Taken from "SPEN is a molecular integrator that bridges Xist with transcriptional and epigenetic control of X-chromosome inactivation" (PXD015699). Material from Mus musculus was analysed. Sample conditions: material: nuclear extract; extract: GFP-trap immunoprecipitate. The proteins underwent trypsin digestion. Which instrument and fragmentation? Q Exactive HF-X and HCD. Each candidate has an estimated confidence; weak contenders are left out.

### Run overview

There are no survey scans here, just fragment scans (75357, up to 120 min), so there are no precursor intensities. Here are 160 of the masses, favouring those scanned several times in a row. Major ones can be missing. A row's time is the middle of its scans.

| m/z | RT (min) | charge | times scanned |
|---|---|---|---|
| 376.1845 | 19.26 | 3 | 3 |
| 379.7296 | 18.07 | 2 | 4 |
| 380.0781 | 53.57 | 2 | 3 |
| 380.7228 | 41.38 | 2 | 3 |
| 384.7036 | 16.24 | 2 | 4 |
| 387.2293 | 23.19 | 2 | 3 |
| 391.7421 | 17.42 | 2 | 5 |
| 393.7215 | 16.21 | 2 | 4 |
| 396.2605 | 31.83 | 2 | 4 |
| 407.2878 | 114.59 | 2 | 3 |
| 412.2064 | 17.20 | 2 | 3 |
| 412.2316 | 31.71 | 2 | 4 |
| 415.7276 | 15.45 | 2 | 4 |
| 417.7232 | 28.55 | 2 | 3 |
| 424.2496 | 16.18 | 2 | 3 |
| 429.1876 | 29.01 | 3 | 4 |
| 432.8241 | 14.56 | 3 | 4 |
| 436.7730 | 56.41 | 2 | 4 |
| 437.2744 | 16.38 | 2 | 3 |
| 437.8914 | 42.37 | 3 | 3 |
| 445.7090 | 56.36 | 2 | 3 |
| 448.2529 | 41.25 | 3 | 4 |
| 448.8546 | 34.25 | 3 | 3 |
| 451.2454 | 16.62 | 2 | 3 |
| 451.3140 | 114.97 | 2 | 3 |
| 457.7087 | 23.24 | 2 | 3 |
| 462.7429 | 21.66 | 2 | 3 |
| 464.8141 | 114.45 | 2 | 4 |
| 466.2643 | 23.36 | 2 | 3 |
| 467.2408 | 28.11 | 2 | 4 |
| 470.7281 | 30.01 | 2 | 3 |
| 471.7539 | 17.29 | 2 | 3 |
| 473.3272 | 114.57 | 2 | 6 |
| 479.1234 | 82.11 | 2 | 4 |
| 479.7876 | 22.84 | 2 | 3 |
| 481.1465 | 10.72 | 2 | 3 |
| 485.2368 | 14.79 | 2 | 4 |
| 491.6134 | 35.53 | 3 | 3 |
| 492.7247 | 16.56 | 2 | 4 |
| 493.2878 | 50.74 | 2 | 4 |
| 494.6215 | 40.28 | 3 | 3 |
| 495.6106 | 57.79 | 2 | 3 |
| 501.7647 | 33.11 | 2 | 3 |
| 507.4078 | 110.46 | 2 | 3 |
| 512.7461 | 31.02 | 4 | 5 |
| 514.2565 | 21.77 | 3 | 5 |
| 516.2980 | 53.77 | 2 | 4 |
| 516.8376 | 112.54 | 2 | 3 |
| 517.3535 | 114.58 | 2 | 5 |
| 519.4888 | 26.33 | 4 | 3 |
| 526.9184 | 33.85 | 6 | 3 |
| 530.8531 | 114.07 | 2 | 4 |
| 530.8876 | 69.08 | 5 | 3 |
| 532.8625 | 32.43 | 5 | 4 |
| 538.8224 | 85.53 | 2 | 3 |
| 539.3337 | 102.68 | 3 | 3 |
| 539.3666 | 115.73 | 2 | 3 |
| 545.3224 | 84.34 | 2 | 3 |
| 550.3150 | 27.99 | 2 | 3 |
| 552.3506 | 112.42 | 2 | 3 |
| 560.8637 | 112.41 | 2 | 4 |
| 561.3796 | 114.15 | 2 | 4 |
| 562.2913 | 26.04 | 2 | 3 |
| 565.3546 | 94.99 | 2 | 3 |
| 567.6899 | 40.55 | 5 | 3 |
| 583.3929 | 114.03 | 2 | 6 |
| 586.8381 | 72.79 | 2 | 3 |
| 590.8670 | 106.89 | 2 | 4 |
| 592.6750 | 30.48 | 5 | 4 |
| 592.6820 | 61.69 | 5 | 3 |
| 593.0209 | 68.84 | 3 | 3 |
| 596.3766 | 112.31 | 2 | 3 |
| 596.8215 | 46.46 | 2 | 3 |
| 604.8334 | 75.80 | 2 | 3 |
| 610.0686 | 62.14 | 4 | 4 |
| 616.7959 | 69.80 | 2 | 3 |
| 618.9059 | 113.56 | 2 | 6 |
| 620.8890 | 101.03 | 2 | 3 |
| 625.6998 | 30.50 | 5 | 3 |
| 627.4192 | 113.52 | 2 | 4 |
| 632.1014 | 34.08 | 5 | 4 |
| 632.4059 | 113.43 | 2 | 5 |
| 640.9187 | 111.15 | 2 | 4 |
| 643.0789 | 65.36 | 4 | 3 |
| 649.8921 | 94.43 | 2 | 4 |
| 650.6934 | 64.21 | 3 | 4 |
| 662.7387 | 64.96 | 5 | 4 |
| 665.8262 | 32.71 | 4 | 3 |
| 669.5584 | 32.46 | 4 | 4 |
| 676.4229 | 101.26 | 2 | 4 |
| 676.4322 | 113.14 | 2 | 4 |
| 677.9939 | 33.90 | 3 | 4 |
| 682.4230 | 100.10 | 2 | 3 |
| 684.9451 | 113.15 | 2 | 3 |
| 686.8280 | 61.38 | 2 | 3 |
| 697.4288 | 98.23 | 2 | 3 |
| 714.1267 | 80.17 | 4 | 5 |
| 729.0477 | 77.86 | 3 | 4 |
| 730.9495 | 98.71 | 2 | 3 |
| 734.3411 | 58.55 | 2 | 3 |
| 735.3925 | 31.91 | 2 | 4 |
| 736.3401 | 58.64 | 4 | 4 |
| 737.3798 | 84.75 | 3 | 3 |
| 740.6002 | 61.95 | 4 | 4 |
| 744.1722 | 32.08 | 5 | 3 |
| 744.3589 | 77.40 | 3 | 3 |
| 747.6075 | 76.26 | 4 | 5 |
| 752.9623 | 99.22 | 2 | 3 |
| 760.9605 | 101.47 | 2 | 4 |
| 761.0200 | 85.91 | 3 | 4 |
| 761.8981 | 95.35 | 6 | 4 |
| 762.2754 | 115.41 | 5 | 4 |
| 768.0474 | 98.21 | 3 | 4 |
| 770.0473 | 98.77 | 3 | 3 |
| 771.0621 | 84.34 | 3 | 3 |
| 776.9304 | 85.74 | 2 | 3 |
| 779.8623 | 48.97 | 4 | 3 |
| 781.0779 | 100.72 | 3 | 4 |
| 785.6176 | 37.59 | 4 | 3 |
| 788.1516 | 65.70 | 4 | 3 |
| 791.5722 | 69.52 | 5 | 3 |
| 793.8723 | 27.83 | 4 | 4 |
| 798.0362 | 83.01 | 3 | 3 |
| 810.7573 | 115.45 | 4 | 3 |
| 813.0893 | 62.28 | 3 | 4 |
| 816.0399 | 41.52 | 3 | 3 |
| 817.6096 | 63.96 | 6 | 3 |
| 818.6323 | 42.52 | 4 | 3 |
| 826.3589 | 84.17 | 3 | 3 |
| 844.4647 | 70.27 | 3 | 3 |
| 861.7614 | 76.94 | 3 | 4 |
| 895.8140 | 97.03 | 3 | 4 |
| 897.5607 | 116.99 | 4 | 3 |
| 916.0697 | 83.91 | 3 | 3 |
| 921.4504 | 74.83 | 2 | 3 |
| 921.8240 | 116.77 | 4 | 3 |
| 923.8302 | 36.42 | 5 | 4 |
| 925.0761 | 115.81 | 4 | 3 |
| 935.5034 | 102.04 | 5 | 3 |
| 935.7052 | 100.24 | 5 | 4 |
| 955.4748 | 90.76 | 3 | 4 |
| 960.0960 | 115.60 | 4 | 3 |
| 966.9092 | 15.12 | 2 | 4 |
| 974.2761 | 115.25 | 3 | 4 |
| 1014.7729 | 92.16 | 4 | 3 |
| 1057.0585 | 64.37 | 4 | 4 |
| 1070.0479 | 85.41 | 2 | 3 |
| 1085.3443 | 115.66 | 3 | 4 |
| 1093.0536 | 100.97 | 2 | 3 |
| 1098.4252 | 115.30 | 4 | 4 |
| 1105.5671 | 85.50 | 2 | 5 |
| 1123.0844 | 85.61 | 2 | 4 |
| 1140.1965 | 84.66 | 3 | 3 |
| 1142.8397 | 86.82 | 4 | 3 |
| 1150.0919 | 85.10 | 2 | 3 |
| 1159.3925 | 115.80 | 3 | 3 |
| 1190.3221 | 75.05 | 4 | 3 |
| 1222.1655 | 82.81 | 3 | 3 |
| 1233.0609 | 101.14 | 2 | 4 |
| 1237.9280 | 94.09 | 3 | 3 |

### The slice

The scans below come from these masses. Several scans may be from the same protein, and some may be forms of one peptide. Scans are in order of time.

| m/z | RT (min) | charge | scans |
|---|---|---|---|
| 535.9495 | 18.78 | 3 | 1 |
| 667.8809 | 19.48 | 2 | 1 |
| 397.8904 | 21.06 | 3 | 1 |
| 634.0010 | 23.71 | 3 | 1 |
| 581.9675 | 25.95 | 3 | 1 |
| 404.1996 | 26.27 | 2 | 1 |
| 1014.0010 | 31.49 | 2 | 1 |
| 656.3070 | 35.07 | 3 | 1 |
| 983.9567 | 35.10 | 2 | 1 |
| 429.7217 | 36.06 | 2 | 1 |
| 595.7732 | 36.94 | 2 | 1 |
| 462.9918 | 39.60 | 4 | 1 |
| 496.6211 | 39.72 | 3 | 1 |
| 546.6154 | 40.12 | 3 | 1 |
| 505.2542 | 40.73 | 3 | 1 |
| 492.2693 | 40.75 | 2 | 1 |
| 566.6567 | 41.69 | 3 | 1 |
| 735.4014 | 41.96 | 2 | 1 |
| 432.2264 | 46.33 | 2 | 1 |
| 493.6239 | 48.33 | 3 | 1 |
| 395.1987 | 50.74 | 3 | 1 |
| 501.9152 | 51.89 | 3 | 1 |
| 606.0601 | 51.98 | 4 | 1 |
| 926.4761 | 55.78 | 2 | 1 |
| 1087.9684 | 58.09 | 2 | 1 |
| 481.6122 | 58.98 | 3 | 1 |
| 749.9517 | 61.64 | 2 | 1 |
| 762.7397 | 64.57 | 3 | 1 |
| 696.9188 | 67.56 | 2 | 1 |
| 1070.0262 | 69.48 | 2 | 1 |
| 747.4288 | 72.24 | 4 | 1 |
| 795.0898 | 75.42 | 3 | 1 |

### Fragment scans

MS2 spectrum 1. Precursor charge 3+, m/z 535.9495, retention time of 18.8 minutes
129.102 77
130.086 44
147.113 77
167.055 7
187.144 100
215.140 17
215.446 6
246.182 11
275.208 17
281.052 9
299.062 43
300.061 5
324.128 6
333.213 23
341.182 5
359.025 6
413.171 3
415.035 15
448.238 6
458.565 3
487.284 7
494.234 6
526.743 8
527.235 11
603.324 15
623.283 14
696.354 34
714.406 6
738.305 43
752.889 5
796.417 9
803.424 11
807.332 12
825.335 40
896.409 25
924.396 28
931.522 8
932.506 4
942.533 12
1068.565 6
Peaks accounted for: 147.113 y1+ +K, 931.522 y7+, 603.324 y9++ +HH, 696.354 y11++ +AD, 752.889 y12++ +L, 215.140 b2+ +TL, 803.424 b7+, 129.102 y1-H2O+, 130.086 y1-NH3+, 187.144 a2+, 324.128 int ADH
Rank 1: TLADHHKEELERK (confidence 99%)
Source protein: Probable JmjC domain-containing histone demethylation protein 2C (Jmjd1c, Q69ZK6)

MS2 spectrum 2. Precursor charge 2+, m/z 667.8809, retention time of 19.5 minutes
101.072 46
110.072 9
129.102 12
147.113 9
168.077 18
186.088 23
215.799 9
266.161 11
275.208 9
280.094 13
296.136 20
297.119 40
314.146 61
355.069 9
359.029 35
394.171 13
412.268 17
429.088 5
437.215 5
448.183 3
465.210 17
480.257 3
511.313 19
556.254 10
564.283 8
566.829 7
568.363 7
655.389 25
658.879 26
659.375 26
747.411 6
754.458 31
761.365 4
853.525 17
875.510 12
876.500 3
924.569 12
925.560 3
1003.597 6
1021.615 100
Peaks accounted for: 147.113 y1+ +K, 275.208 y2+ +K, 412.268 y3+ +H, 568.363 y5+ +GV, 655.389 y6+ +S, 754.458 y7+ +V, 853.525 y8+ +V, 924.569 y9+ +A, 1021.615 y10+ +P, 511.313 y10++, 186.088 b2+ +QG, 314.146 b3+ +Q, 129.102 y1-H2O+, 1003.597 y10-H2O+, 566.829 y11-NH3++, 168.077 b2-H2O+, 296.136 b3-H2O+, 297.119 b3-NH3+, 394.171 b4-NH3+, 465.210 b5-NH3+, 564.283 b6-NH3+, 101.072 a1+, 658.879 p-H2O++, 266.161 int HK, 110.072 imm(H), 659.375 p-H2O++ isotope
Rank 1: QGQPAVVSGVHKK (confidence 99%)
Source protein: Probable JmjC domain-containing histone demethylation protein 2C (Jmjd1c, Q69ZK6)

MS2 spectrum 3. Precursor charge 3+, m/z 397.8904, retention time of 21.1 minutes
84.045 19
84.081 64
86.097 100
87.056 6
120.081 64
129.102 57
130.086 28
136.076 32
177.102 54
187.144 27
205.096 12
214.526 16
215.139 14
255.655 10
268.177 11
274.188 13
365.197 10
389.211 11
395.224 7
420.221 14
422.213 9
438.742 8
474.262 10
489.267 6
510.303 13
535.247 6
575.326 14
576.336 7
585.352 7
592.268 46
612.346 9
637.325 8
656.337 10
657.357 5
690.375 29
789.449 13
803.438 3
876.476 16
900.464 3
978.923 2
Peaks accounted for: 690.375 y6+, 789.449 y7+ +V, 395.224 y7++, 876.476 y8+ +S, 438.742 y8++, 489.267 y9++ +T, 215.139 b2+ +LT, 129.102 y1-H2O+, 130.086 y1-NH3+, 187.144 a2+, 84.045 imm(Q-NH3), 84.081 imm(K-NH3), 86.097 imm(L/I)
Rank 1: LTTSVDTQKAK (confidence 90%)
Source protein: Probable JmjC domain-containing histone demethylation protein 2C (Jmjd1c, Q69ZK6)

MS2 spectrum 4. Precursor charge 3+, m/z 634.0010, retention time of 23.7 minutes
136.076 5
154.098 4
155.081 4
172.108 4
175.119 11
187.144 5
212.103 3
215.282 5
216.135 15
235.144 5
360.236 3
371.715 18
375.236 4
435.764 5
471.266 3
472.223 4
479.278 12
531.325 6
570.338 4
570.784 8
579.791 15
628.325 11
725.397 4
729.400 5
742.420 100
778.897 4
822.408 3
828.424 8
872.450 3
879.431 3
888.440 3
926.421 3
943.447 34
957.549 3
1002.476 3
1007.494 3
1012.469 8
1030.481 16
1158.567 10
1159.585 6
Peaks accounted for: 175.119 y1+ +R, 375.236 y3+ +LS, 531.325 y5+ +GV, 742.420 y7+ +PN, 371.715 y7++, 435.764 y8++ +K, 957.549 y9+ +S, 479.278 y9++, 872.450 y16++, 471.266 b4+, 570.338 b5+ +V, 828.424 b7+ +EE, 943.447 b8+ +D, 472.223 b8++, 1030.481 b9+ +S, 1158.567 b10+ +K, 579.791 b10++, 628.325 b11++ +P, 725.397 y7-NH3+, 926.421 b8-NH3+, 1012.469 b9-H2O+, 570.784 b10-H2O++, 212.103 int PN, 216.135 int SK
Rank 1: RKGEVEEDSKPNGVLSR (confidence 99%)
Source protein: Probable JmjC domain-containing histone demethylation protein 2C (Jmjd1c, Q69ZK6)

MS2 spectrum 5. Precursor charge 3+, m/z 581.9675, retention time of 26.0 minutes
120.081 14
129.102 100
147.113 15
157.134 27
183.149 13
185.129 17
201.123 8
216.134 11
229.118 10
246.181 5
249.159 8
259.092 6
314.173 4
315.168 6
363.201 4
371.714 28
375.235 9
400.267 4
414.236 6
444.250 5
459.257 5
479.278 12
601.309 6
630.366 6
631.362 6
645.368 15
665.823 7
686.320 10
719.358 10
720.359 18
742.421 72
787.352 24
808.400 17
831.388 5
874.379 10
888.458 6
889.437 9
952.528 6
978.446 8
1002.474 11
Relative to scan 4, the neutral mass is about 156.10 Da lighter. Shared peaks include scan 4's y3+, y7+, y7++ and y9++. Moved by the same mass: scan 4's b4+ to 315.168 (b3+ here), b5+ to 414.236 (b4+ here), b8+ to 787.352 (b7+ here), b9+ to 874.379 (b8+ here), b10+ to 1002.474 (b9+ here).
Peaks accounted for: 375.235 y3+ +LSR, 645.368 y6+ +NGV, 742.421 y7+ +P, 371.714 y7++, 479.278 y9++ +SK, 601.309 y11++ +ED, 808.400 y15++, 315.168 b3+ +KGE, 414.236 b4+ +V, 787.352 b7+ +EED, 874.379 b8+ +S, 1002.474 b9+ +K, 363.201 y7-NH3++, 201.123 int LS, 216.134 int SK, 229.118 int EV, 259.092 int EE
Rank 1: KGEVEEDSKPNGVLSR (confidence 99%)
Source protein: Probable JmjC domain-containing histone demethylation protein 2C (Jmjd1c, Q69ZK6)

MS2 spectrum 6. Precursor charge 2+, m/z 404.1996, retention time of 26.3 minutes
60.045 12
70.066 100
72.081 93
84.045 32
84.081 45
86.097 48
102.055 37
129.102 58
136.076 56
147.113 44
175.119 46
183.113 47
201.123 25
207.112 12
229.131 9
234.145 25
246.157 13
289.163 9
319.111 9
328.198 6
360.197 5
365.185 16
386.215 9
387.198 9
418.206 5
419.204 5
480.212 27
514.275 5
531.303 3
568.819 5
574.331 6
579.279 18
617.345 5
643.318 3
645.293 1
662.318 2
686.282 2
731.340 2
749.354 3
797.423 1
Peaks accounted for: 147.113 y1+ +K, 234.145 y2+ +S, 365.185 y3+ +M, 480.212 y4+ +D, 579.279 y5+ +V, 129.102 y1-H2O+, 102.055 a1+, 201.123 a2+, 60.045 imm(S), 72.081 imm(V), 84.045 imm(E-H2O), 84.081 imm(K-NH3)
Rank 1: EVVDMSK (confidence 98%)
Source protein: Uveal autoantigen with coiled-coil domains and ankyrin repeats (Uaca, Q8CGB3)

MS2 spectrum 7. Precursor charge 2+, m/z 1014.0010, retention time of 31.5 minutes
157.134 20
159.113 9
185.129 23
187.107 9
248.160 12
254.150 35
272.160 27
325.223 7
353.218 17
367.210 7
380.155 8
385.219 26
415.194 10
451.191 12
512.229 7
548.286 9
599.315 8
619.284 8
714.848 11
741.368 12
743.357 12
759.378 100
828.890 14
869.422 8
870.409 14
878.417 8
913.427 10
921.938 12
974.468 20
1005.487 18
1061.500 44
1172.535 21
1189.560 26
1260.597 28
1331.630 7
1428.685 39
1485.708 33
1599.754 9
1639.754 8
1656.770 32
Peaks accounted for: 248.160 y2+ +TK, 385.219 y3+ +H, 548.286 y4+ +Y, 759.378 y6+ +PN, 974.468 y8+ +SQ, 1061.500 y9+ +S, 1189.560 y10+ +Q, 1260.597 y11+ +A, 1331.630 y12+ +A, 1428.685 y13+ +P, 714.848 y13++, 1485.708 y14+ +G, 743.357 y14++, 1599.754 y15+ +N, 1656.770 y16+ +G, 828.890 y16++, 878.417 y17++ +V, 921.938 y18++ +S, 185.129 b2+ +AI, 272.160 b3+ +S, 599.315 b7+, 367.210 y3-H2O+, 741.368 y6-H2O+, 869.422 y7-H2O+, 870.409 y7-NH3+, 1172.535 y10-NH3+, 1639.754 y16-NH3+, 913.427 y18-NH3++, 254.150 b3-H2O+, 353.218 b4-H2O+, 157.134 a2+, 1005.487 p-NH3++, 159.113 int SV-CO, 187.107 int SV, 512.229 int PNYH
Rank 1: AISVGNGPAAQSSQPNYHTK (confidence 99%)
Source protein: Probable JmjC domain-containing histone demethylation protein 2C (Jmjd1c, Q69ZK6)

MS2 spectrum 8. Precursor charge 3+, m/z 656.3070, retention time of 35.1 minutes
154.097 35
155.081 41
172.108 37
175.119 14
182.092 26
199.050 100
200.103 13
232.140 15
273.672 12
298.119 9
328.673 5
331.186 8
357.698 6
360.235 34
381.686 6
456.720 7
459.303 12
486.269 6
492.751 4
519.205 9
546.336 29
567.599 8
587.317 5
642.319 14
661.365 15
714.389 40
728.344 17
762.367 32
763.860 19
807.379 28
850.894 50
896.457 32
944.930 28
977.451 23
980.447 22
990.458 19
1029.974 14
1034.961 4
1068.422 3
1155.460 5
Peaks accounted for: 762.367 y6+, 381.686 y6++, 990.458 y8+ +PM, 486.269 b4+, 587.317 b5+ +T, 977.451 b9+, 328.673 b6-H2O++
Rank 1: RVTETSSSEPMPEYEPK (confidence 90%)
Source protein: Probable JmjC domain-containing histone demethylation protein 2C (Jmjd1c, Q69ZK6)

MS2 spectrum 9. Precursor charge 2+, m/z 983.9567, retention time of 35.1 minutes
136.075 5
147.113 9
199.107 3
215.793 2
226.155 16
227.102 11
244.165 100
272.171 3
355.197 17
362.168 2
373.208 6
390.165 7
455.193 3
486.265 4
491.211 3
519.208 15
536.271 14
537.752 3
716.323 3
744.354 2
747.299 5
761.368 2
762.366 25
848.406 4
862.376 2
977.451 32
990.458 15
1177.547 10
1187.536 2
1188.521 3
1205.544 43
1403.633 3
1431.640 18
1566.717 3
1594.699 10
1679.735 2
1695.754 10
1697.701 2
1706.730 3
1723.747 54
Same neutral mass as scan 8, in a different charge state and at about the same time. Shared peaks include that scan's b4+, b9+, y6+ and y8+.
Peaks accounted for: 147.113 y1+ +K, 244.165 y2+ +P, 373.208 y3+ +E, 536.271 y4+ +Y, 762.366 y6+ +PE, 990.458 y8+ +PM, 486.265 b4+, 848.406 b8+, 977.451 b9+ +E, 537.752 b10++ +P, 1205.544 b11+ +M, 1431.640 b13+ +PE, 716.323 b13++, 1594.699 b14+ +Y, 1723.747 b15+ +E, 862.376 b15++, 226.155 y2-H2O+, 355.197 y3-H2O+, 744.354 b7-NH3+, 1187.536 b11-H2O+, 1188.521 b11-NH3+, 1706.730 b15-NH3+, 1177.547 a11+, 1566.717 a14+, 1695.754 a15+, 199.107 int EP-CO, 227.102 int EP, 390.165 int PEY, 455.193 int EPMP, 519.208 int PEYE, 747.299 int PMPEYE, 136.075 imm(Y)
Rank 1: RVTETSSSEPMPEYEPK (confidence 99%)
Source protein: Probable JmjC domain-containing histone demethylation protein 2C (Jmjd1c, Q69ZK6)

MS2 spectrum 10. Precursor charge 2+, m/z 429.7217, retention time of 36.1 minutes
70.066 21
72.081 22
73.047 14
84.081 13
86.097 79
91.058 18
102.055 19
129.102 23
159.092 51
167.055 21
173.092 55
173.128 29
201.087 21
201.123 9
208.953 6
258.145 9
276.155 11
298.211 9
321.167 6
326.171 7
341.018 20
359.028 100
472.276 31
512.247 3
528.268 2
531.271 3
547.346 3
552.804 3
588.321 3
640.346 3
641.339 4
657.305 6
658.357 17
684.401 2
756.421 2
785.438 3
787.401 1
Peaks accounted for: 276.155 y2+ +EK, 472.276 y4+ +PV, 658.357 y5+ +W, 787.401 y6+ +E, 201.087 b2+ +AE, 129.102 y1-H2O+, 258.145 y2-H2O+, 640.346 y5-H2O+, 321.167 y5-NH3++, 173.092 a2+, 326.171 int PVE, 512.247 int EWPV, 70.066 imm(P), 72.081 imm(V), 84.081 imm(K-NH3), 102.055 imm(E), 159.092 imm(W)
Rank 1: AEWPVEK (confidence 98%)
Source protein: Probable JmjC domain-containing histone demethylation protein 2C (Jmjd1c, Q69ZK6)

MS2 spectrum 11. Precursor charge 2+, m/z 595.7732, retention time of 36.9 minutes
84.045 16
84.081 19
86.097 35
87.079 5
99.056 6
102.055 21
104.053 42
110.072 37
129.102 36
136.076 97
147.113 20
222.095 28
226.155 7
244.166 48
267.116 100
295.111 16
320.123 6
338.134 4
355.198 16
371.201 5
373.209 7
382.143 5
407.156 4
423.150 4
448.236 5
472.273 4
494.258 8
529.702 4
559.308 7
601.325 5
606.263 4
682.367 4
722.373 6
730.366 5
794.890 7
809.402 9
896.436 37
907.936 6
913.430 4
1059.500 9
Peaks accounted for: 147.113 y1+ +K, 244.166 y2+ +P, 373.209 y3+ +E, 472.273 y4+ +V, 559.308 y5+ +S, 722.373 y6+ +Y, 809.402 y7+ +S, 896.436 y8+ +S, 1059.500 y9+ +Y, 295.111 b2+ +MY, 382.143 b3+ +S, 129.102 y1-H2O+, 226.155 y2-H2O+, 355.198 y3-H2O+, 267.116 a2+, 320.123 int YSS-H2O, 338.134 int YSS, 84.045 imm(E-H2O), 84.081 imm(K-NH3), 102.055 imm(E), 104.053 imm(M), 136.076 imm(Y)
Rank 1: MYSSYSVEPK (confidence 99%)
Source protein: Nucleoporin NDC1 (Ndc1, Q8VCB1)

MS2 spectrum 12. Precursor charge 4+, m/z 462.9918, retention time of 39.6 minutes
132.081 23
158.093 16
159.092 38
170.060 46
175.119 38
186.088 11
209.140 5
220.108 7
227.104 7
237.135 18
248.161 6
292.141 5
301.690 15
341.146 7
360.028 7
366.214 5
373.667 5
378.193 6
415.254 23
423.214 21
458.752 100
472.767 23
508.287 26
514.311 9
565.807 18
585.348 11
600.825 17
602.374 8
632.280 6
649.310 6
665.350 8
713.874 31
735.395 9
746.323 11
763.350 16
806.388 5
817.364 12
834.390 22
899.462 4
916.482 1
Peaks accounted for: 175.119 y1+ +R, 602.374 y5+, 301.690 y5++, 366.214 y6++ +E, 458.752 y8++ +NA, 508.287 y9++ +V, 600.825 y11++ +NA, 665.350 y12++ +E, 713.874 y13++ +P, 423.214 b3+ +WVH, 649.310 b5+ +PE, 763.350 b6+ +N, 834.390 b7+ +A, 158.093 y1-NH3+, 514.311 y4-NH3+, 585.348 y5-NH3+, 899.462 y8-NH3+, 746.323 b6-NH3+, 373.667 b6-NH3++, 817.364 b7-NH3+, 186.088 int NA, 209.140 int VH-CO, 227.104 int PE, 237.135 int VH, 341.146 int PEN, 159.092 imm(W)
Rank 1: WVHPENAVNAEASLRR (confidence 99%)
Source protein: Probable JmjC domain-containing histone demethylation protein 2C (Jmjd1c, Q69ZK6)

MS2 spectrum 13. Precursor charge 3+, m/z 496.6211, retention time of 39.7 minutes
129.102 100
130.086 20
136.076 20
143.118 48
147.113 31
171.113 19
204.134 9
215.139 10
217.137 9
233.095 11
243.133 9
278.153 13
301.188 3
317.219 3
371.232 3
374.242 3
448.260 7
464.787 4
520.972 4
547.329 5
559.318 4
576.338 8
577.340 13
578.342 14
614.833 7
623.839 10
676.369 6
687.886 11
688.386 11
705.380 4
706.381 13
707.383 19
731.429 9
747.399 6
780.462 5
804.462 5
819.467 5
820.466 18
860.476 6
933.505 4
Peaks accounted for: 147.113 y1+ +K, 278.153 y2+ +M, 448.260 y4+ +GI, 547.329 y5+ +V, 676.369 y6+ +E, 804.462 y7+ +K, 933.505 y8+ +E, 559.318 y10++ +AL, 623.839 y11++ +E, 687.886 y12++ +K, 371.232 b3+ +LKE, 129.102 y1-H2O+, 130.086 y1-NH3+, 614.833 y11-H2O++, 688.386 y12++ isotope
Rank 1: LKEALEKEVGIMK (confidence 99%)
Source protein: Uveal autoantigen with coiled-coil domains and ankyrin repeats (Uaca, Q8CGB3)

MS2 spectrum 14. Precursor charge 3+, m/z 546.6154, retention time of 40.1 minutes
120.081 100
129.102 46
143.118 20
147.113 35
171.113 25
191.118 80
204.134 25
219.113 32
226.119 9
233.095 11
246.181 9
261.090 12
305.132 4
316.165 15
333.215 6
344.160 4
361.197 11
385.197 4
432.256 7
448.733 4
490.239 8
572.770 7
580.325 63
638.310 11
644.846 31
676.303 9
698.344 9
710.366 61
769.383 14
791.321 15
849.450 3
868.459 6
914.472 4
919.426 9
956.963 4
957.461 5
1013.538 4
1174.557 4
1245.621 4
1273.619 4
Peaks accounted for: 147.113 y1+ +K, 246.181 y2+ +V, 333.215 y3+ +S, 580.325 y11++, 644.846 y12++ +E, 710.366 y13++ +M, 219.113 b2+ +AF, 129.102 y1-H2O+, 191.118 a2+, 233.095 int ME-CO, 261.090 int ME, 120.081 imm(F)
Rank 1: AFMEPLRSNASTSVK (confidence 90%)
Source protein: Probable JmjC domain-containing histone demethylation protein 2C (Jmjd1c, Q69ZK6)

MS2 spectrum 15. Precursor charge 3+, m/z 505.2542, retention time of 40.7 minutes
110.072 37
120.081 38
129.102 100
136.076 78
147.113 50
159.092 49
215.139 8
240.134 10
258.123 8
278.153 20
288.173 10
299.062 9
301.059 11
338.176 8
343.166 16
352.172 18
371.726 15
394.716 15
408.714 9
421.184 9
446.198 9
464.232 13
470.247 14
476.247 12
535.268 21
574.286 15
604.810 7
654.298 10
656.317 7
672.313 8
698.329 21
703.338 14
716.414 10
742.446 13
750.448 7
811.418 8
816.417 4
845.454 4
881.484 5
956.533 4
Peaks accounted for: 147.113 y1+ +K, 278.153 y2+ +M, 464.232 y3+ +W, 535.268 y4+ +A, 698.329 y5+ +Y, 811.418 y6+ +L, 446.198 b4+, 574.286 b5+ +K, 703.338 b6+ +E, 352.172 b6++, 816.417 b7+ +L, 408.714 b7++, 129.102 y1-H2O+, 343.166 b6-H2O++, 258.123 int AW, 421.184 int YAW, 136.076 imm(Y), 159.092 imm(W)
Rank 1: SSRDKELYAWMK (confidence 99%)
Source protein: Probable JmjC domain-containing histone demethylation protein 2C (Jmjd1c, Q69ZK6)

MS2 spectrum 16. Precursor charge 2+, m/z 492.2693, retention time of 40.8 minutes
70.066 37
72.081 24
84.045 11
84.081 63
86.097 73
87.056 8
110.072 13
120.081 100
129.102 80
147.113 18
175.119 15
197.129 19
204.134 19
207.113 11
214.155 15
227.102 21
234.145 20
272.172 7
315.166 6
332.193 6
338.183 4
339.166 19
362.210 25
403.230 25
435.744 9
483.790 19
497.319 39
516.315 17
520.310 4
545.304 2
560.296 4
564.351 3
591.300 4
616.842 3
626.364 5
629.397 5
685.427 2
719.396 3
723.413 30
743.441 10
Peaks accounted for: 175.119 y1+ +R, 272.172 y2+ +P, 497.319 y4+ +PK, 626.364 y5+ +E, 723.413 y6+ +P, 362.210 y6++, 435.744 y7++ +F, 70.066 imm(P), 84.045 imm(E-H2O), 84.081 imm(K-NH3), 120.081 imm(F)
Rank 1: [Acetyl]-AFPEPKPR (confidence 99%)
Source protein: WD repeat domain-containing protein 83 (Wdr83, Q9DAJ4)
Probable co-eluting peptide: QLNLIAQGK (2+, m/z 492.80): 147.113 y1+, 204.134 y2+, 332.193 y3+, 403.230 y4+, 516.315 y5+, 629.397 y6+, 743.441 y7+

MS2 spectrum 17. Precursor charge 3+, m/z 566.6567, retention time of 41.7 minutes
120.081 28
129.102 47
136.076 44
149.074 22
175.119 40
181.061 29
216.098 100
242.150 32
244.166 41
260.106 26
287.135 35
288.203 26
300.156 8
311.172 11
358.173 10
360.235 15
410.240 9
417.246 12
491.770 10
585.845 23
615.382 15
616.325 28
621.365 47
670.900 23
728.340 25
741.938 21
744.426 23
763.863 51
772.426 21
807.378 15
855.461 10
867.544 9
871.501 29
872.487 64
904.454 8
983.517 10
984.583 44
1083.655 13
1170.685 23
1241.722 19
Peaks accounted for: 616.325 y6+, 772.426 y7+ +R, 871.501 y8+ +V, 984.583 y9+ +I, 1083.655 y10+ +V, 1170.685 y11+ +S, 585.845 y11++, 1241.722 y12+ +A, 621.365 y12++, 670.900 y13++ +V, 741.938 y15++ +AA, 216.098 b2+ +SQ, 287.135 b3+ +A, 358.173 b4+ +A, 129.102 y1-H2O+, 300.156 y6-NH3++, 242.150 int AAV
Rank 1: SQAAVASVIVRPPSSTK (confidence 99%)
Source protein: Probable JmjC domain-containing histone demethylation protein 2C (Jmjd1c, Q69ZK6)

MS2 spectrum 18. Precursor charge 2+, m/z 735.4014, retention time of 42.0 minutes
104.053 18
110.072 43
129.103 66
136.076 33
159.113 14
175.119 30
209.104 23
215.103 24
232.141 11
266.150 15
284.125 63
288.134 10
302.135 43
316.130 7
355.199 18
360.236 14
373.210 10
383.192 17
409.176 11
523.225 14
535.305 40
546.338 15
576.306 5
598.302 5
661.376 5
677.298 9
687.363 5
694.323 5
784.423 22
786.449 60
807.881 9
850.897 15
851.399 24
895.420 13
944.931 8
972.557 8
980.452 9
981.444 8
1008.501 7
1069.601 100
Peaks accounted for: 175.119 y1+ +R, 576.306 y5+, 786.449 y7+ +PL, 972.557 y9+ +SV, 1069.601 y10+ +P, 535.305 y10++, 215.103 b2+ +VD, 302.135 b3+ +S, 284.125 b3-H2O+, 383.192 b4-H2O+
Rank 1: VDSVPSVPLASKDR (confidence 99%)
Source protein: Probable JmjC domain-containing histone demethylation protein 2C (Jmjd1c, Q69ZK6)

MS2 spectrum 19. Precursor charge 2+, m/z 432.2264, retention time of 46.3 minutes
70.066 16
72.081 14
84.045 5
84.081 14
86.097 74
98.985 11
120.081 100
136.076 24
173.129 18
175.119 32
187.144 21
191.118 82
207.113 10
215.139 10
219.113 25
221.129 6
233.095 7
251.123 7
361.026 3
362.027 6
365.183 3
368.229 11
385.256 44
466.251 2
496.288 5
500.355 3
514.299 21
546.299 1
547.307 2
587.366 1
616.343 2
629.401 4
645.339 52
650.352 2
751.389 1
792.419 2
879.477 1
Peaks accounted for: 175.119 y1+ +R, 385.256 y3+ +PL, 514.299 y4+ +E, 645.339 y5+ +M, 219.113 b2+ +AF, 368.229 y3-NH3+, 496.288 y4-H2O+, 191.118 a2+, 70.066 imm(P), 84.045 imm(E-H2O), 86.097 imm(L/I), 120.081 imm(F)
Rank 1: AFMEPLR (confidence 99%)
Source protein: Probable JmjC domain-containing histone demethylation protein 2C (Jmjd1c, Q69ZK6)

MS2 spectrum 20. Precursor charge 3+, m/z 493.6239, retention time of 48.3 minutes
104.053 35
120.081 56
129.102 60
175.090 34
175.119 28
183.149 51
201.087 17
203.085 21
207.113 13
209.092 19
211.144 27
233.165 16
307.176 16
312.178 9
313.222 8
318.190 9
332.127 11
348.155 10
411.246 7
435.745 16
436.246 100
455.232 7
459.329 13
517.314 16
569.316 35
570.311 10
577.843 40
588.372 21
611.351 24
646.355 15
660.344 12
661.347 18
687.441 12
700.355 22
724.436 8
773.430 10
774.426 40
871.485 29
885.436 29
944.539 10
Peaks accounted for: 459.329 y4+, 588.372 y5+ +E, 687.441 y6+ +V, 944.539 y8+ +EQ, 577.843 y10++ +PL, 129.102 y1-H2O+, 209.092 b2-NH3+, 307.176 b3-H2O+, 517.314 b5-H2O+, 646.355 b6-H2O+, 313.222 int ALK
Rank 1: QPVPLEQVEALKK (confidence 90%)
Source protein: Uveal autoantigen with coiled-coil domains and ankyrin repeats (Uaca, Q8CGB3)

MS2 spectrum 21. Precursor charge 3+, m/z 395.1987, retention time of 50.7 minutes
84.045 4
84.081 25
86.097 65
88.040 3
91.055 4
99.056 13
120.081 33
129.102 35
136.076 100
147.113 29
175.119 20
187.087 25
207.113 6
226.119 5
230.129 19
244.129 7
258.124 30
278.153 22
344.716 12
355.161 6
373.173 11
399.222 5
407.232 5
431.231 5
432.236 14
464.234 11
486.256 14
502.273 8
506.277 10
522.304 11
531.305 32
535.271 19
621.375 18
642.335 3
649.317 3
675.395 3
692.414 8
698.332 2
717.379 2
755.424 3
Compared with scan 15, the neutral mass is about 330.17 Da lighter. The peaks in common include that scan's y1+, y2+, y3+, y4+ and y5+. Shifted by that mass, divided by the ion's charge: scan 15's b6+ to 373.173 (b3+ here), b6++ to 187.087 (b3++ here), b7+ to 486.256 (b4+ here).
Peaks accounted for: 147.113 y1+ +K, 278.153 y2+ +M, 464.234 y3+ +W, 535.271 y4+ +A, 698.332 y5+ +Y, 244.129 b2+ +DK, 373.173 b3+ +E, 187.087 b3++, 486.256 b4+ +L, 649.317 b5+ +Y, 129.102 y1-H2O+, 226.119 b2-H2O+, 355.161 b3-H2O+, 88.040 a1+, 230.129 int AW-CO, 258.124 int AW, 84.045 imm(E-H2O), 84.081 imm(K-NH3), 86.097 imm(L/I), 136.076 imm(Y)
Rank 1: DKELYAWMK (confidence 99%)
Source protein: Probable JmjC domain-containing histone demethylation protein 2C (Jmjd1c, Q69ZK6)

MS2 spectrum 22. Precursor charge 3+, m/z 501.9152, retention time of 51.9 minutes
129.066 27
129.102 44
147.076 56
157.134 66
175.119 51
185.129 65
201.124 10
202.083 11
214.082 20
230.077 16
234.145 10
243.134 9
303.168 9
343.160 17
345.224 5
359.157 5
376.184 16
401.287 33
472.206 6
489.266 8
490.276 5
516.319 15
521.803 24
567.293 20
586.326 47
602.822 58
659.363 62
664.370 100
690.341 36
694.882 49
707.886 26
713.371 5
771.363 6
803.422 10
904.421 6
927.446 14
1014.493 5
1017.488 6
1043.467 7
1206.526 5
Peaks accounted for: 376.184 y3+ +NDK, 489.266 y4+ +L, 690.341 y6+ +SN, 803.422 y7+ +I, 230.077 b2+ +ND, 343.160 b3+ +L, 472.206 b4+ +E, 129.102 y1-H2O+, 359.157 y3-NH3+, 202.083 a2+
Rank 1: NDLETQISNLNDK (confidence 90%)
Source protein: Uveal autoantigen with coiled-coil domains and ankyrin repeats (Uaca, Q8CGB3)

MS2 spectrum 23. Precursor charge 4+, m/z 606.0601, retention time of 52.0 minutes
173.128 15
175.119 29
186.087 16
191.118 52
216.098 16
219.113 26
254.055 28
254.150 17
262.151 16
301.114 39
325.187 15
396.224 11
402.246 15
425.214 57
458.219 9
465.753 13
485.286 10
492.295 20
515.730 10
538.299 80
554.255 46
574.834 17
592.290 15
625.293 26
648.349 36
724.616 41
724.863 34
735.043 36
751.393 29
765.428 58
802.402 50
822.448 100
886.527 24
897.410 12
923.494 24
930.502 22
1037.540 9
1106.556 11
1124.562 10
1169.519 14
Peaks accounted for: 175.119 y1+ +R, 402.246 y3+ +LN, 802.402 y7+, 930.502 y8+ +K, 465.753 y8++, 923.494 y17++, 648.349 y18+++ +P, 735.043 y20+++ +ME, 219.113 b2+ +AF, 458.219 b8-NH3++, 191.118 a2+
Rank 1: AFMEPLRSNASTSVKGDLDLNR (confidence 90%)
Source protein: Probable JmjC domain-containing histone demethylation protein 2C (Jmjd1c, Q69ZK6)

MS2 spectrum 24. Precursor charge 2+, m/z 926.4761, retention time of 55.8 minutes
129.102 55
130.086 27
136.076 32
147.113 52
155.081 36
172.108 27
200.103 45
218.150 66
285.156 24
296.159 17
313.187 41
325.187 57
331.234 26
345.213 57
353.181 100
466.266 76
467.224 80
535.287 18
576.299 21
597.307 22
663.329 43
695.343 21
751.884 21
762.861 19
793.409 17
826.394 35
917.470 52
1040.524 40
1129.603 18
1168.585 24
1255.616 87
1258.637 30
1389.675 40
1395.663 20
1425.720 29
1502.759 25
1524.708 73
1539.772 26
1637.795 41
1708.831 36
Peaks accounted for: 147.113 y1+ +K, 345.213 y3+ +PT, 576.299 y6+ +SGS, 663.329 y7+ +S, 826.394 y8+ +Y, 1040.524 y10+ +LT, 1168.585 y11+ +Q, 1255.616 y12+ +S, 1425.720 y14+ +GL, 1539.772 y15+ +N, 200.103 b2+ +QA, 313.187 b3+ +L, 129.102 y1-H2O+, 130.086 y1-NH3+, 296.159 b3-NH3+, 467.224 b5-NH3+, 1258.637 b12-H2O+, 172.108 a2+, 917.470 p-H2O++, 285.156 int LNG, 136.076 imm(Y)
Rank 1: QALNGLSQLTYSSGSPTK (confidence 99%)
Source protein: Uveal autoantigen with coiled-coil domains and ankyrin repeats (Uaca, Q8CGB3)

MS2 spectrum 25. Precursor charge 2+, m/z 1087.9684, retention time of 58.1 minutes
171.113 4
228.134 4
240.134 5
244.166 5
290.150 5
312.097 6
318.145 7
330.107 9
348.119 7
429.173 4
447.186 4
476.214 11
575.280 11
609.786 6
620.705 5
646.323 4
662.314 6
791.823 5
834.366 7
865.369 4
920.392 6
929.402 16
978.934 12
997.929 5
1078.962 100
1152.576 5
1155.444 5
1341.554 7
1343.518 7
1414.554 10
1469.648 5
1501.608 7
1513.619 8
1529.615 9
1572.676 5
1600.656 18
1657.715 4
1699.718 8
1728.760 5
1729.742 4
Peaks accounted for: -
Rank 1: no peptide assigned

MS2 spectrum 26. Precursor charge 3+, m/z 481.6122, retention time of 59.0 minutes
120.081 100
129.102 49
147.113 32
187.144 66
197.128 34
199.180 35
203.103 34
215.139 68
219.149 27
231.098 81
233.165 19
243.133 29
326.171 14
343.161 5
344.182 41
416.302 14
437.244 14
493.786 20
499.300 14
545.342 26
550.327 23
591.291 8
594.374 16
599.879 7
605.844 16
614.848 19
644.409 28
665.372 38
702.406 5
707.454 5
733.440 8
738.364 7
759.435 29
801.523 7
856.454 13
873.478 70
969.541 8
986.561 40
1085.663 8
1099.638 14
Peaks accounted for: 147.113 y1+ +K, 416.302 y3+ +RL, 545.342 y4+ +E, 644.409 y5+ +V, 759.435 y6+ +D, 873.478 y7+ +N, 437.244 y7++, 986.561 y8+ +L, 493.786 y8++, 1099.638 y9+ +L, 550.327 y9++, 614.848 y10++ +E, 665.372 y11++ +T, 215.139 b2+ +IT, 344.182 b3+ +E, 129.102 y1-H2O+, 856.454 y7-NH3+, 969.541 y8-NH3+, 605.844 y10-H2O++, 197.128 b2-H2O+, 326.171 b3-H2O+, 187.144 a2+, 203.103 int TE-CO, 231.098 int TE, 243.133 int EL, 343.161 int LND
Rank 1: ITELLNDVERLK (confidence 99%)
Source protein: Uveal autoantigen with coiled-coil domains and ankyrin repeats (Uaca, Q8CGB3)

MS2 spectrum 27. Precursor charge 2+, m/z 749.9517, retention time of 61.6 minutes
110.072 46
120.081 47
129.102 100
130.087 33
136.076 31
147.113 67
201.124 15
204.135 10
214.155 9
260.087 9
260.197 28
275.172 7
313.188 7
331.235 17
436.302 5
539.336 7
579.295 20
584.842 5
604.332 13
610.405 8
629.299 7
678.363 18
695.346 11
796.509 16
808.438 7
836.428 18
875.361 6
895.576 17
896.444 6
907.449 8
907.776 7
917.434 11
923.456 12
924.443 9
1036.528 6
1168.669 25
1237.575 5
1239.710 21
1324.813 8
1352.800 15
Peaks accounted for: 147.113 y1+ +K, 260.197 y2+ +L, 331.235 y3+ +A, 604.332 y6+ +GTD, 610.405 b5+, 796.509 b7+ +SV, 895.576 b8+ +V, 1168.669 b11+ +GTD, 584.842 b11++, 1239.710 b12+ +A, 1352.800 b13+ +L, 129.102 y1-H2O+, 130.087 y1-NH3+
Rank 1: LRNILSVVGTDALK (confidence 90%)
Source protein: U4/U6 small nuclear ribonucleoprotein Prp4 (Prpf4, Q9DAW6)

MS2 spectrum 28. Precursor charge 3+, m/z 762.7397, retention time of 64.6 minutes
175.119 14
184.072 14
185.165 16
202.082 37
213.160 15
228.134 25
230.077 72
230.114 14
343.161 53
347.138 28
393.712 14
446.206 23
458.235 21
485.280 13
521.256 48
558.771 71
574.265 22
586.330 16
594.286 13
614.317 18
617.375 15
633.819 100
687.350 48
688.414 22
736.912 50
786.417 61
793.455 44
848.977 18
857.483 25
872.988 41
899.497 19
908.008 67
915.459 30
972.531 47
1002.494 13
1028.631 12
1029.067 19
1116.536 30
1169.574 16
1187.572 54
Peaks accounted for: 617.375 y5+, 688.414 y6+ +A, 736.912 y13++, 793.455 y14++ +I, 857.483 y15++ +Q, 908.008 y16++ +T, 972.531 y17++ +E, 1029.067 y18++ +L, 230.077 b2+ +ND, 343.161 b3+ +L, 848.977 y15-NH3++, 899.497 y16-NH3++, 202.082 a2+
Rank 1: NDLETQISNLNDKLASLNRK (confidence 90%)
Source protein: Uveal autoantigen with coiled-coil domains and ankyrin repeats (Uaca, Q8CGB3)

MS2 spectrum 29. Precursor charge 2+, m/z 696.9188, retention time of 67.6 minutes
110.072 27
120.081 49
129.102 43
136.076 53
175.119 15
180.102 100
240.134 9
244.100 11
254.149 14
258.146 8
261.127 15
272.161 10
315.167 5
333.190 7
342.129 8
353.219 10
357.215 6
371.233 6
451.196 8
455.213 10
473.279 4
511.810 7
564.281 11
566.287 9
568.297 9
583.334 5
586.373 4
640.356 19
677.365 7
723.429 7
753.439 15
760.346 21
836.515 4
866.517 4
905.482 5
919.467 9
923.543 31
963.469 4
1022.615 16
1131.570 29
Peaks accounted for: 175.119 y1+ +R, 333.190 y3+ +AS, 583.334 y5+ +HL, 640.356 y6+ +G, 753.439 y7+ +L, 866.517 y8+ +I, 923.543 y9+ +G, 1022.615 y10+ +V, 511.810 y10++, 272.161 b3+ +IAS, 371.233 b4+ +V, 254.149 b3-H2O+, 353.219 b4-H2O+, 240.134 int ASV-H2O, 258.146 int ASV, 357.215 int ASVV, 110.072 imm(H)
Rank 1: IASVVGILGHLASR (confidence 99%)
Source protein: Integrator complex subunit 5 (Ints5, Q8CHT3)
Probable co-eluting peptide: IM[Oxidation]PEDIIINCSK (2+, m/z 696.35): 261.127 b2+, 451.196 y4+, 564.281 y5+, 677.365 y6+, 905.482 y8+, 1131.570 y10+

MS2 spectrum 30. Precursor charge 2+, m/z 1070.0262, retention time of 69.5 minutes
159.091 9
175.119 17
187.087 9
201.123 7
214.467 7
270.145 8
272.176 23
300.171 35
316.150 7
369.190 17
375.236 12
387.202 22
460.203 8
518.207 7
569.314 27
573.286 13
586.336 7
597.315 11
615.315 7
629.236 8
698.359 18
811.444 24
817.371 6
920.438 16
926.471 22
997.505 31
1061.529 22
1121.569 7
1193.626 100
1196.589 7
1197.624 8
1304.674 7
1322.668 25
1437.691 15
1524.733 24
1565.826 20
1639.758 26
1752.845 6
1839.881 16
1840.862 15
Peaks accounted for: 175.119 y1+ +R, 375.236 y3+ +TV, 569.314 y5+ +GH, 698.359 y6+ +E, 811.444 y7+ +I, 926.471 y8+ +D, 997.505 y9+ +A, 1193.626 y11+ +PV, 597.315 y11++, 1322.668 y12+ +E, 1437.691 y13+ +D, 1524.733 y14+ +S, 1639.758 y15+ +D, 1752.845 y16+ +L, 1839.881 y17+ +S, 920.438 y17++, 300.171 b2+ +LW, 387.202 b3+ +S, 615.315 b5+ +LD, 817.371 b7+ +SD, 369.190 b3-H2O+, 272.176 a2+, 201.123 int SL, 316.150 int SLD, 159.091 imm(W)
Rank 1: LWSLDSDEPVADIEGHTVR (confidence 99%)
Source protein: U4/U6 small nuclear ribonucleoprotein Prp4 (Prpf4, Q9DAW6)

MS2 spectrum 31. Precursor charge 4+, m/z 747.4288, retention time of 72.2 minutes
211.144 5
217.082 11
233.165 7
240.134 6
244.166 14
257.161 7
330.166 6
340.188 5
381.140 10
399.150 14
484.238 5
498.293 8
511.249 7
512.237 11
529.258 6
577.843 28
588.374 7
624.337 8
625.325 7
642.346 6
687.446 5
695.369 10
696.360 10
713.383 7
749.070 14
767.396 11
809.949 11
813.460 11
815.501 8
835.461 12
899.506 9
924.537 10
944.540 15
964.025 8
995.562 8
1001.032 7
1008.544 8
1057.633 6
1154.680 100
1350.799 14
Against scan 20, the neutral mass is about 1507.84 Da heavier. Recurring here: scan 20's y5+, y6+, y8+ and y10++.
Peaks accounted for: 588.374 y5+, 687.446 y6+ +V, 815.501 y7+ +Q, 944.540 y8+ +E, 1057.633 y9+ +L, 1154.680 y10+ +P, 577.843 y10++, 1350.799 y12+ +PV, 529.258 b5+, 642.346 b6+ +L, 713.383 b7+ +A, 399.150 b4-NH3+, 511.249 b5-H2O+, 512.237 b5-NH3+, 624.337 b6-H2O+, 625.325 b6-NH3+, 695.369 b7-H2O+, 696.360 b7-NH3+, 767.396 b8-NH3+, 809.949 b15-H2O++, 211.144 int PL, 217.082 int SE, 257.161 int QK, 330.166 int SEI, 340.188 int PLE
Rank 1: QASEILAAQNLLQKQPVPLEQVEALKK (confidence 90%)
Source protein: Uveal autoantigen with coiled-coil domains and ankyrin repeats (Uaca, Q8CGB3)

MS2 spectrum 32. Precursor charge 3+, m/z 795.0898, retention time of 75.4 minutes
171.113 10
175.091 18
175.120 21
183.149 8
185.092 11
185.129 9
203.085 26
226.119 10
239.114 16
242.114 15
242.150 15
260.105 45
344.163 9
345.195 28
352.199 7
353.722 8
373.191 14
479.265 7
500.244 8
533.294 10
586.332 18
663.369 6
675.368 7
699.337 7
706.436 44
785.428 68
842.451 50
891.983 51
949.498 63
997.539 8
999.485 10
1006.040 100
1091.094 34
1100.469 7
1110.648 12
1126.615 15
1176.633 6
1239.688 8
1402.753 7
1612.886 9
Peaks accounted for: 175.120 y1+ +R, 663.369 y12++, 785.428 y14++ +PF, 842.451 y15++ +N, 891.983 y16++ +V, 949.498 y17++ +D, 1006.040 y18++ +L, 1091.094 y20++ +GI, 1126.615 y21++ +A, 203.085 b2+ +MA, 260.105 b3+ +G, 373.191 b4+ +I, 175.091 a2+, 345.195 a4+, 171.113 int GI, 185.092 int SP, 226.119 int PQ, 242.114 int GSP, 242.150 int QL
Rank 1: MAGILDVNPFSGSPQSPQLIRR (confidence 90%)
Source protein: Nucleoporin NDC1 (Ndc1, Q8VCB1)

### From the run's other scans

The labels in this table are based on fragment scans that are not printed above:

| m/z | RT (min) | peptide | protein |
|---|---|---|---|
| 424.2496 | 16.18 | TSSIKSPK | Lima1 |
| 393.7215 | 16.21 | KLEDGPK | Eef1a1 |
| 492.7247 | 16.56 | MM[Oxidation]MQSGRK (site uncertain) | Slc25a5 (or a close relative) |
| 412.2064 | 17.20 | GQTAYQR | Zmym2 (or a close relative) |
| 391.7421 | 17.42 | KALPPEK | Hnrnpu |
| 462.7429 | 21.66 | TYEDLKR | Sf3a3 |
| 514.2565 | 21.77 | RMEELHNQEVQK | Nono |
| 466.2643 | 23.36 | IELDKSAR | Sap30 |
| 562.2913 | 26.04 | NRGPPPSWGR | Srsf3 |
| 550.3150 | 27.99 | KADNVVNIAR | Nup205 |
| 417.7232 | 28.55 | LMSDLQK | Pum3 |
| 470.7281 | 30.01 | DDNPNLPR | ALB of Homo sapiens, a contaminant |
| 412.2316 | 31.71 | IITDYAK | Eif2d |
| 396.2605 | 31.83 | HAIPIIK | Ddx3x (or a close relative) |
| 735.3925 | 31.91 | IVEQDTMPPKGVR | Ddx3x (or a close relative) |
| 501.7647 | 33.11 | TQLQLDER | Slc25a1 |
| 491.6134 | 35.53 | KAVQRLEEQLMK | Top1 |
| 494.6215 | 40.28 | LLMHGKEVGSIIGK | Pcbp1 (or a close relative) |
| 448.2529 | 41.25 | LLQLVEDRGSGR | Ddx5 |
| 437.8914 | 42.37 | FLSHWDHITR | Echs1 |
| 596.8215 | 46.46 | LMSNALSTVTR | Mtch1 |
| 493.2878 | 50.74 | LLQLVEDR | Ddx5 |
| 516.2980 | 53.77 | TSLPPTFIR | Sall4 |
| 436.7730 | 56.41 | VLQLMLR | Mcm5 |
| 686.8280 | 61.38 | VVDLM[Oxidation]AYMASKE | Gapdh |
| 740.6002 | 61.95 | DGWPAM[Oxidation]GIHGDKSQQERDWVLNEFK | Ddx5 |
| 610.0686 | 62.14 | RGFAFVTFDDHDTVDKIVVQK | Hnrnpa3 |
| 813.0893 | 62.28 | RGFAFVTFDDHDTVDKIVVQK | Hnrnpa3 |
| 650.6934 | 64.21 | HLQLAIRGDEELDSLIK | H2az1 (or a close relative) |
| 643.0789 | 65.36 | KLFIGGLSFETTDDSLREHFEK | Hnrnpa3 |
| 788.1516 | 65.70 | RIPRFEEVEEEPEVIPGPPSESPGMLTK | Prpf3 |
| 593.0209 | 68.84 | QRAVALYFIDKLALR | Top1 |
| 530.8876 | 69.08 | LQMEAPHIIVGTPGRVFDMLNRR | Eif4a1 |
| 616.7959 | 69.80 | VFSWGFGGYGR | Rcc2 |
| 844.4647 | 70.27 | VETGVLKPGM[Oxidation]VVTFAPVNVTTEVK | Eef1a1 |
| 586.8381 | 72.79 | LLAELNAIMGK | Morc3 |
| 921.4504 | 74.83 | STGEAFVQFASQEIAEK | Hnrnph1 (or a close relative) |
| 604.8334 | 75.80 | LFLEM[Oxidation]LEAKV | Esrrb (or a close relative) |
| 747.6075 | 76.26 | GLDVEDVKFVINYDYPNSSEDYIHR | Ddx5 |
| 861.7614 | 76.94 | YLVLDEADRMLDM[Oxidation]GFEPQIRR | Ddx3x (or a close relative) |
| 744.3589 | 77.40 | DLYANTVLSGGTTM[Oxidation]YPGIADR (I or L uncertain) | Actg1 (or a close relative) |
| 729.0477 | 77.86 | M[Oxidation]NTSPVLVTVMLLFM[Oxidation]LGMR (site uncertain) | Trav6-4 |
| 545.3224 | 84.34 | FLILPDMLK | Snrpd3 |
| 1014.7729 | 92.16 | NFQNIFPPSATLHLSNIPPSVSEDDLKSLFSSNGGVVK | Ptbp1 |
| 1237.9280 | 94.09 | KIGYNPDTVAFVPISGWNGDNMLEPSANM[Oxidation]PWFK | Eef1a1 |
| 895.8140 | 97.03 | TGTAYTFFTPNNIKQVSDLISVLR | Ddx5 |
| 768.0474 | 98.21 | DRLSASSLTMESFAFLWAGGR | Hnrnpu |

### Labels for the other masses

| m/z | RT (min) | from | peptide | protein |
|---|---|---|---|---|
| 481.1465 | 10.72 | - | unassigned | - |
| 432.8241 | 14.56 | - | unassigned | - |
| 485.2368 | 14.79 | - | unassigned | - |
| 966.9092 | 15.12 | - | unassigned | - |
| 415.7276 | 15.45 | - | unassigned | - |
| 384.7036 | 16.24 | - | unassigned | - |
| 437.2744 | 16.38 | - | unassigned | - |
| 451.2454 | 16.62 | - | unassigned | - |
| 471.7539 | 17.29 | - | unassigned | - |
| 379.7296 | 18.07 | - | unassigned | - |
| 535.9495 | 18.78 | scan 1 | TLADHHKEELERK | Jmjd1c |
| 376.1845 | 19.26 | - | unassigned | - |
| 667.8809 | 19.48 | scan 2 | QGQPAVVSGVHKK | Jmjd1c |
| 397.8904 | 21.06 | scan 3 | LTTSVDTQKAK | Jmjd1c |
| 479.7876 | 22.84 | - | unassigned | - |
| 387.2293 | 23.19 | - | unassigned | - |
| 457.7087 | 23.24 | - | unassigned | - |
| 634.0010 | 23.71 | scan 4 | RKGEVEEDSKPNGVLSR | Jmjd1c |
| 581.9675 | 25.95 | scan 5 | KGEVEEDSKPNGVLSR | Jmjd1c |
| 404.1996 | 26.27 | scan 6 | EVVDMSK | Uaca |
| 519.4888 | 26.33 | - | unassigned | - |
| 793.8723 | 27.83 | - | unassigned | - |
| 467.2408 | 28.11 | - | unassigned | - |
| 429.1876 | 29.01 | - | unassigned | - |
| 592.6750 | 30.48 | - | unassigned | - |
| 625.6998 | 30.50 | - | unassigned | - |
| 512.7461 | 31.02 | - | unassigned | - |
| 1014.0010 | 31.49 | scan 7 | AISVGNGPAAQSSQPNYHTK | Jmjd1c |
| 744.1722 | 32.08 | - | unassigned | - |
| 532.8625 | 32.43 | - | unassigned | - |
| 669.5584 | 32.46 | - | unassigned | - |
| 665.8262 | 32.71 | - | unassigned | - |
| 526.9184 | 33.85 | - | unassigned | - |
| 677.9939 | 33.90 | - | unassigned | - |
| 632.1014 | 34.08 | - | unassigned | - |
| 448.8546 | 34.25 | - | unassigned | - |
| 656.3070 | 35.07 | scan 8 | RVTETSSSEPMPEYEPK | Jmjd1c |
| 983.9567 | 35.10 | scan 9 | RVTETSSSEPMPEYEPK | Jmjd1c |
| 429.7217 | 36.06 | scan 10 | AEWPVEK | Jmjd1c |
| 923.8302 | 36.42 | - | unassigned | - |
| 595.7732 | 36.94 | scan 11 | MYSSYSVEPK | Ndc1 |
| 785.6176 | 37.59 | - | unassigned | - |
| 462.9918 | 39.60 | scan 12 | WVHPENAVNAEASLRR | Jmjd1c |
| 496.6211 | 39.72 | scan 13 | LKEALEKEVGIMK | Uaca |
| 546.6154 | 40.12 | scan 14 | AFMEPLRSNASTSVK | Jmjd1c |
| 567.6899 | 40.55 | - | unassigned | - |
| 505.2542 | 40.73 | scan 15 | SSRDKELYAWMK | Jmjd1c |
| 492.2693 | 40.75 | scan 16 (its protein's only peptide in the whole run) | [Acetyl]-AFPEPKPR | Wdr83 (rests on one peptide) |
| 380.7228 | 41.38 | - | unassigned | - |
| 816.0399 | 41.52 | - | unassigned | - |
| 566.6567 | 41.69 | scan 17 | SQAAVASVIVRPPSSTK | Jmjd1c |
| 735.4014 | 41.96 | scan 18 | VDSVPSVPLASKDR | Jmjd1c |
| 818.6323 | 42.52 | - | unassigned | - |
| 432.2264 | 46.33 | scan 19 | AFMEPLR | Jmjd1c |
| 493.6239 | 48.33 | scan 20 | QPVPLEQVEALKK | Uaca |
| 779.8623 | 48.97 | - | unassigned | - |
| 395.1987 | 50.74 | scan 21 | DKELYAWMK | Jmjd1c |
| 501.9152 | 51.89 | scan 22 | NDLETQISNLNDK | Uaca |
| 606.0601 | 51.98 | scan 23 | AFMEPLRSNASTSVKGDLDLNR | Jmjd1c |
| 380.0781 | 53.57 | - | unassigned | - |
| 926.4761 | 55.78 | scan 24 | QALNGLSQLTYSSGSPTK | Uaca |
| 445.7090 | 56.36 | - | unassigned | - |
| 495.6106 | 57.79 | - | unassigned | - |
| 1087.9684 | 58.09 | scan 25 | unassigned | - |
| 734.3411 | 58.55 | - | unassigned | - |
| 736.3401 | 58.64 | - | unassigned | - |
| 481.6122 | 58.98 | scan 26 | ITELLNDVERLK | Uaca |
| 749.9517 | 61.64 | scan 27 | LRNILSVVGTDALK | Prpf4 |
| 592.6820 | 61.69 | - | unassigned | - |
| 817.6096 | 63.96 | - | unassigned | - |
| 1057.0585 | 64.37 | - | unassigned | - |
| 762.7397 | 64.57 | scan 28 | NDLETQISNLNDKLASLNRK | Uaca |
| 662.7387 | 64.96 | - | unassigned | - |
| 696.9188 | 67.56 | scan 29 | IASVVGILGHLASR | Ints5 |
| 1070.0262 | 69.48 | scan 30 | LWSLDSDEPVADIEGHTVR | Prpf4 |
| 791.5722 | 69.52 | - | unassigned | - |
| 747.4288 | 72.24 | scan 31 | QASEILAAQNLLQKQPVPLEQVEALKK | Uaca |
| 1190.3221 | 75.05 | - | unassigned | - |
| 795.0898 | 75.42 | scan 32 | MAGILDVNPFSGSPQSPQLIRR | Ndc1 |
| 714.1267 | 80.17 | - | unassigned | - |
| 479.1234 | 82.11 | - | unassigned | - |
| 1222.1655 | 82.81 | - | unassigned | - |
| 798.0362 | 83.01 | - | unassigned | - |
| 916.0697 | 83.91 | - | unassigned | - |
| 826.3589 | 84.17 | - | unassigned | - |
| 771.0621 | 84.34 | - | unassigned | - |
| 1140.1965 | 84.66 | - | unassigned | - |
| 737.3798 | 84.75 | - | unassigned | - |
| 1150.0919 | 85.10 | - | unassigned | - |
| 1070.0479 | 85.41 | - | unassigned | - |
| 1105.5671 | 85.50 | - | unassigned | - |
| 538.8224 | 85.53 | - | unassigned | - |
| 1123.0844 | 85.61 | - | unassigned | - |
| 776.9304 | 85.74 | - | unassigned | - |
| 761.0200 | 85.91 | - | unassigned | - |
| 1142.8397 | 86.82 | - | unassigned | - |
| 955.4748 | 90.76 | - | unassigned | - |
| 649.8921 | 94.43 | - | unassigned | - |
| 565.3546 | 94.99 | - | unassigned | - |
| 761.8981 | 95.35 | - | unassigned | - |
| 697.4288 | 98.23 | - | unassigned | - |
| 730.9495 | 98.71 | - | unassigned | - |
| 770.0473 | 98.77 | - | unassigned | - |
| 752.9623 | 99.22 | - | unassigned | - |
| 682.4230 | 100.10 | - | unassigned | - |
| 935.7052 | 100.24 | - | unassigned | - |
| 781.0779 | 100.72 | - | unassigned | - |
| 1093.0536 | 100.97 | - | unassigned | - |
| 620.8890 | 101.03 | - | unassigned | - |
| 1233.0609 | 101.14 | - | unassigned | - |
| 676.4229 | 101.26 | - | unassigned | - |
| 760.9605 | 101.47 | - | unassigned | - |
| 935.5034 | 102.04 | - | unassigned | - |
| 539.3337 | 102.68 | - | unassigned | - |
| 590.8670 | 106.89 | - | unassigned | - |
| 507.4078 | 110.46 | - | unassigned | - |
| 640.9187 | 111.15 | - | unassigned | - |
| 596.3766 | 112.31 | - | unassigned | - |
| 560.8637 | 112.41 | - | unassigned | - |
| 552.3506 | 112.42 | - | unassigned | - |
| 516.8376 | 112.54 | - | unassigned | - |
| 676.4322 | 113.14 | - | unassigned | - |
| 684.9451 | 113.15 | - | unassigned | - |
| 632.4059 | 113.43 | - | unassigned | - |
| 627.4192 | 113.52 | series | likely a PEG-type polymer or detergent, in a series 44.026 Da apart in neutral mass | - |
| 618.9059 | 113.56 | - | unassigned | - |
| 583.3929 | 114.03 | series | likely a PEG-type polymer or detergent, in a series 44.026 Da apart in neutral mass | - |
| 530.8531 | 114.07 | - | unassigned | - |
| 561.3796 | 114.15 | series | likely a PEG-type polymer or detergent, in a series 44.026 Da apart in neutral mass | - |
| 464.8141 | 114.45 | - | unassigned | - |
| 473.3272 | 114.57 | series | likely a PEG-type polymer or detergent, in a series 44.026 Da apart in neutral mass | - |
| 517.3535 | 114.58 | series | likely a PEG-type polymer or detergent, in a series 44.026 Da apart in neutral mass | - |
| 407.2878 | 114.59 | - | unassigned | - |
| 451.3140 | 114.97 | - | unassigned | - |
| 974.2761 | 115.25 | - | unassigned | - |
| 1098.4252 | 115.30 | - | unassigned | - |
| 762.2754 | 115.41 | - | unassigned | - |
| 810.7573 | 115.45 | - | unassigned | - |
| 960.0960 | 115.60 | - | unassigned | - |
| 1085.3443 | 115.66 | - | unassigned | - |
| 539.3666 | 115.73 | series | likely a PEG-type polymer or detergent, in a series 44.026 Da apart in neutral mass | - |
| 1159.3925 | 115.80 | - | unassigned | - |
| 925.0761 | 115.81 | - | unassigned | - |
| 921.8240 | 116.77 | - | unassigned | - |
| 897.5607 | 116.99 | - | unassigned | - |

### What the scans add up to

- Scans 1, 2, 3, 4, 5, 7, 8, 9, 10, 12, 14, 15, 17, 18, 19, 21 and 23: 16 peptides of Probable JmjC domain-containing histone demethylation protein 2C (Jmjd1c, Q69ZK6). These scans cover residues 205-221, 446-456, 702-717, 768-802, 1098-1104, 1109-1139, 1341-1360, 1471-1487, 1690-1701 and 1998-2010 of its 2350 residues.
- Scans 6, 13, 20, 22, 24, 26, 28 and 31: 8 peptides of Uveal autoantigen with coiled-coil domains and ankyrin repeats (Uaca, Q8CGB3). These scans cover residues 1098-1124, 1174-1186, 1224-1230, 1236-1255 and 1316-1345 of its 1411 residues.
- Scans 11 and 32: 2 peptides of Nucleoporin NDC1 (Ndc1, Q8VCB1). These scans cover residues 394-403 and 458-479 of its 673 residues.
- Scans 27 and 30: 2 peptides of U4/U6 small nuclear ribonucleoprotein Prp4 (Prpf4, Q9DAW6). These scans cover residues 132-145 and 306-324 of its 521 residues.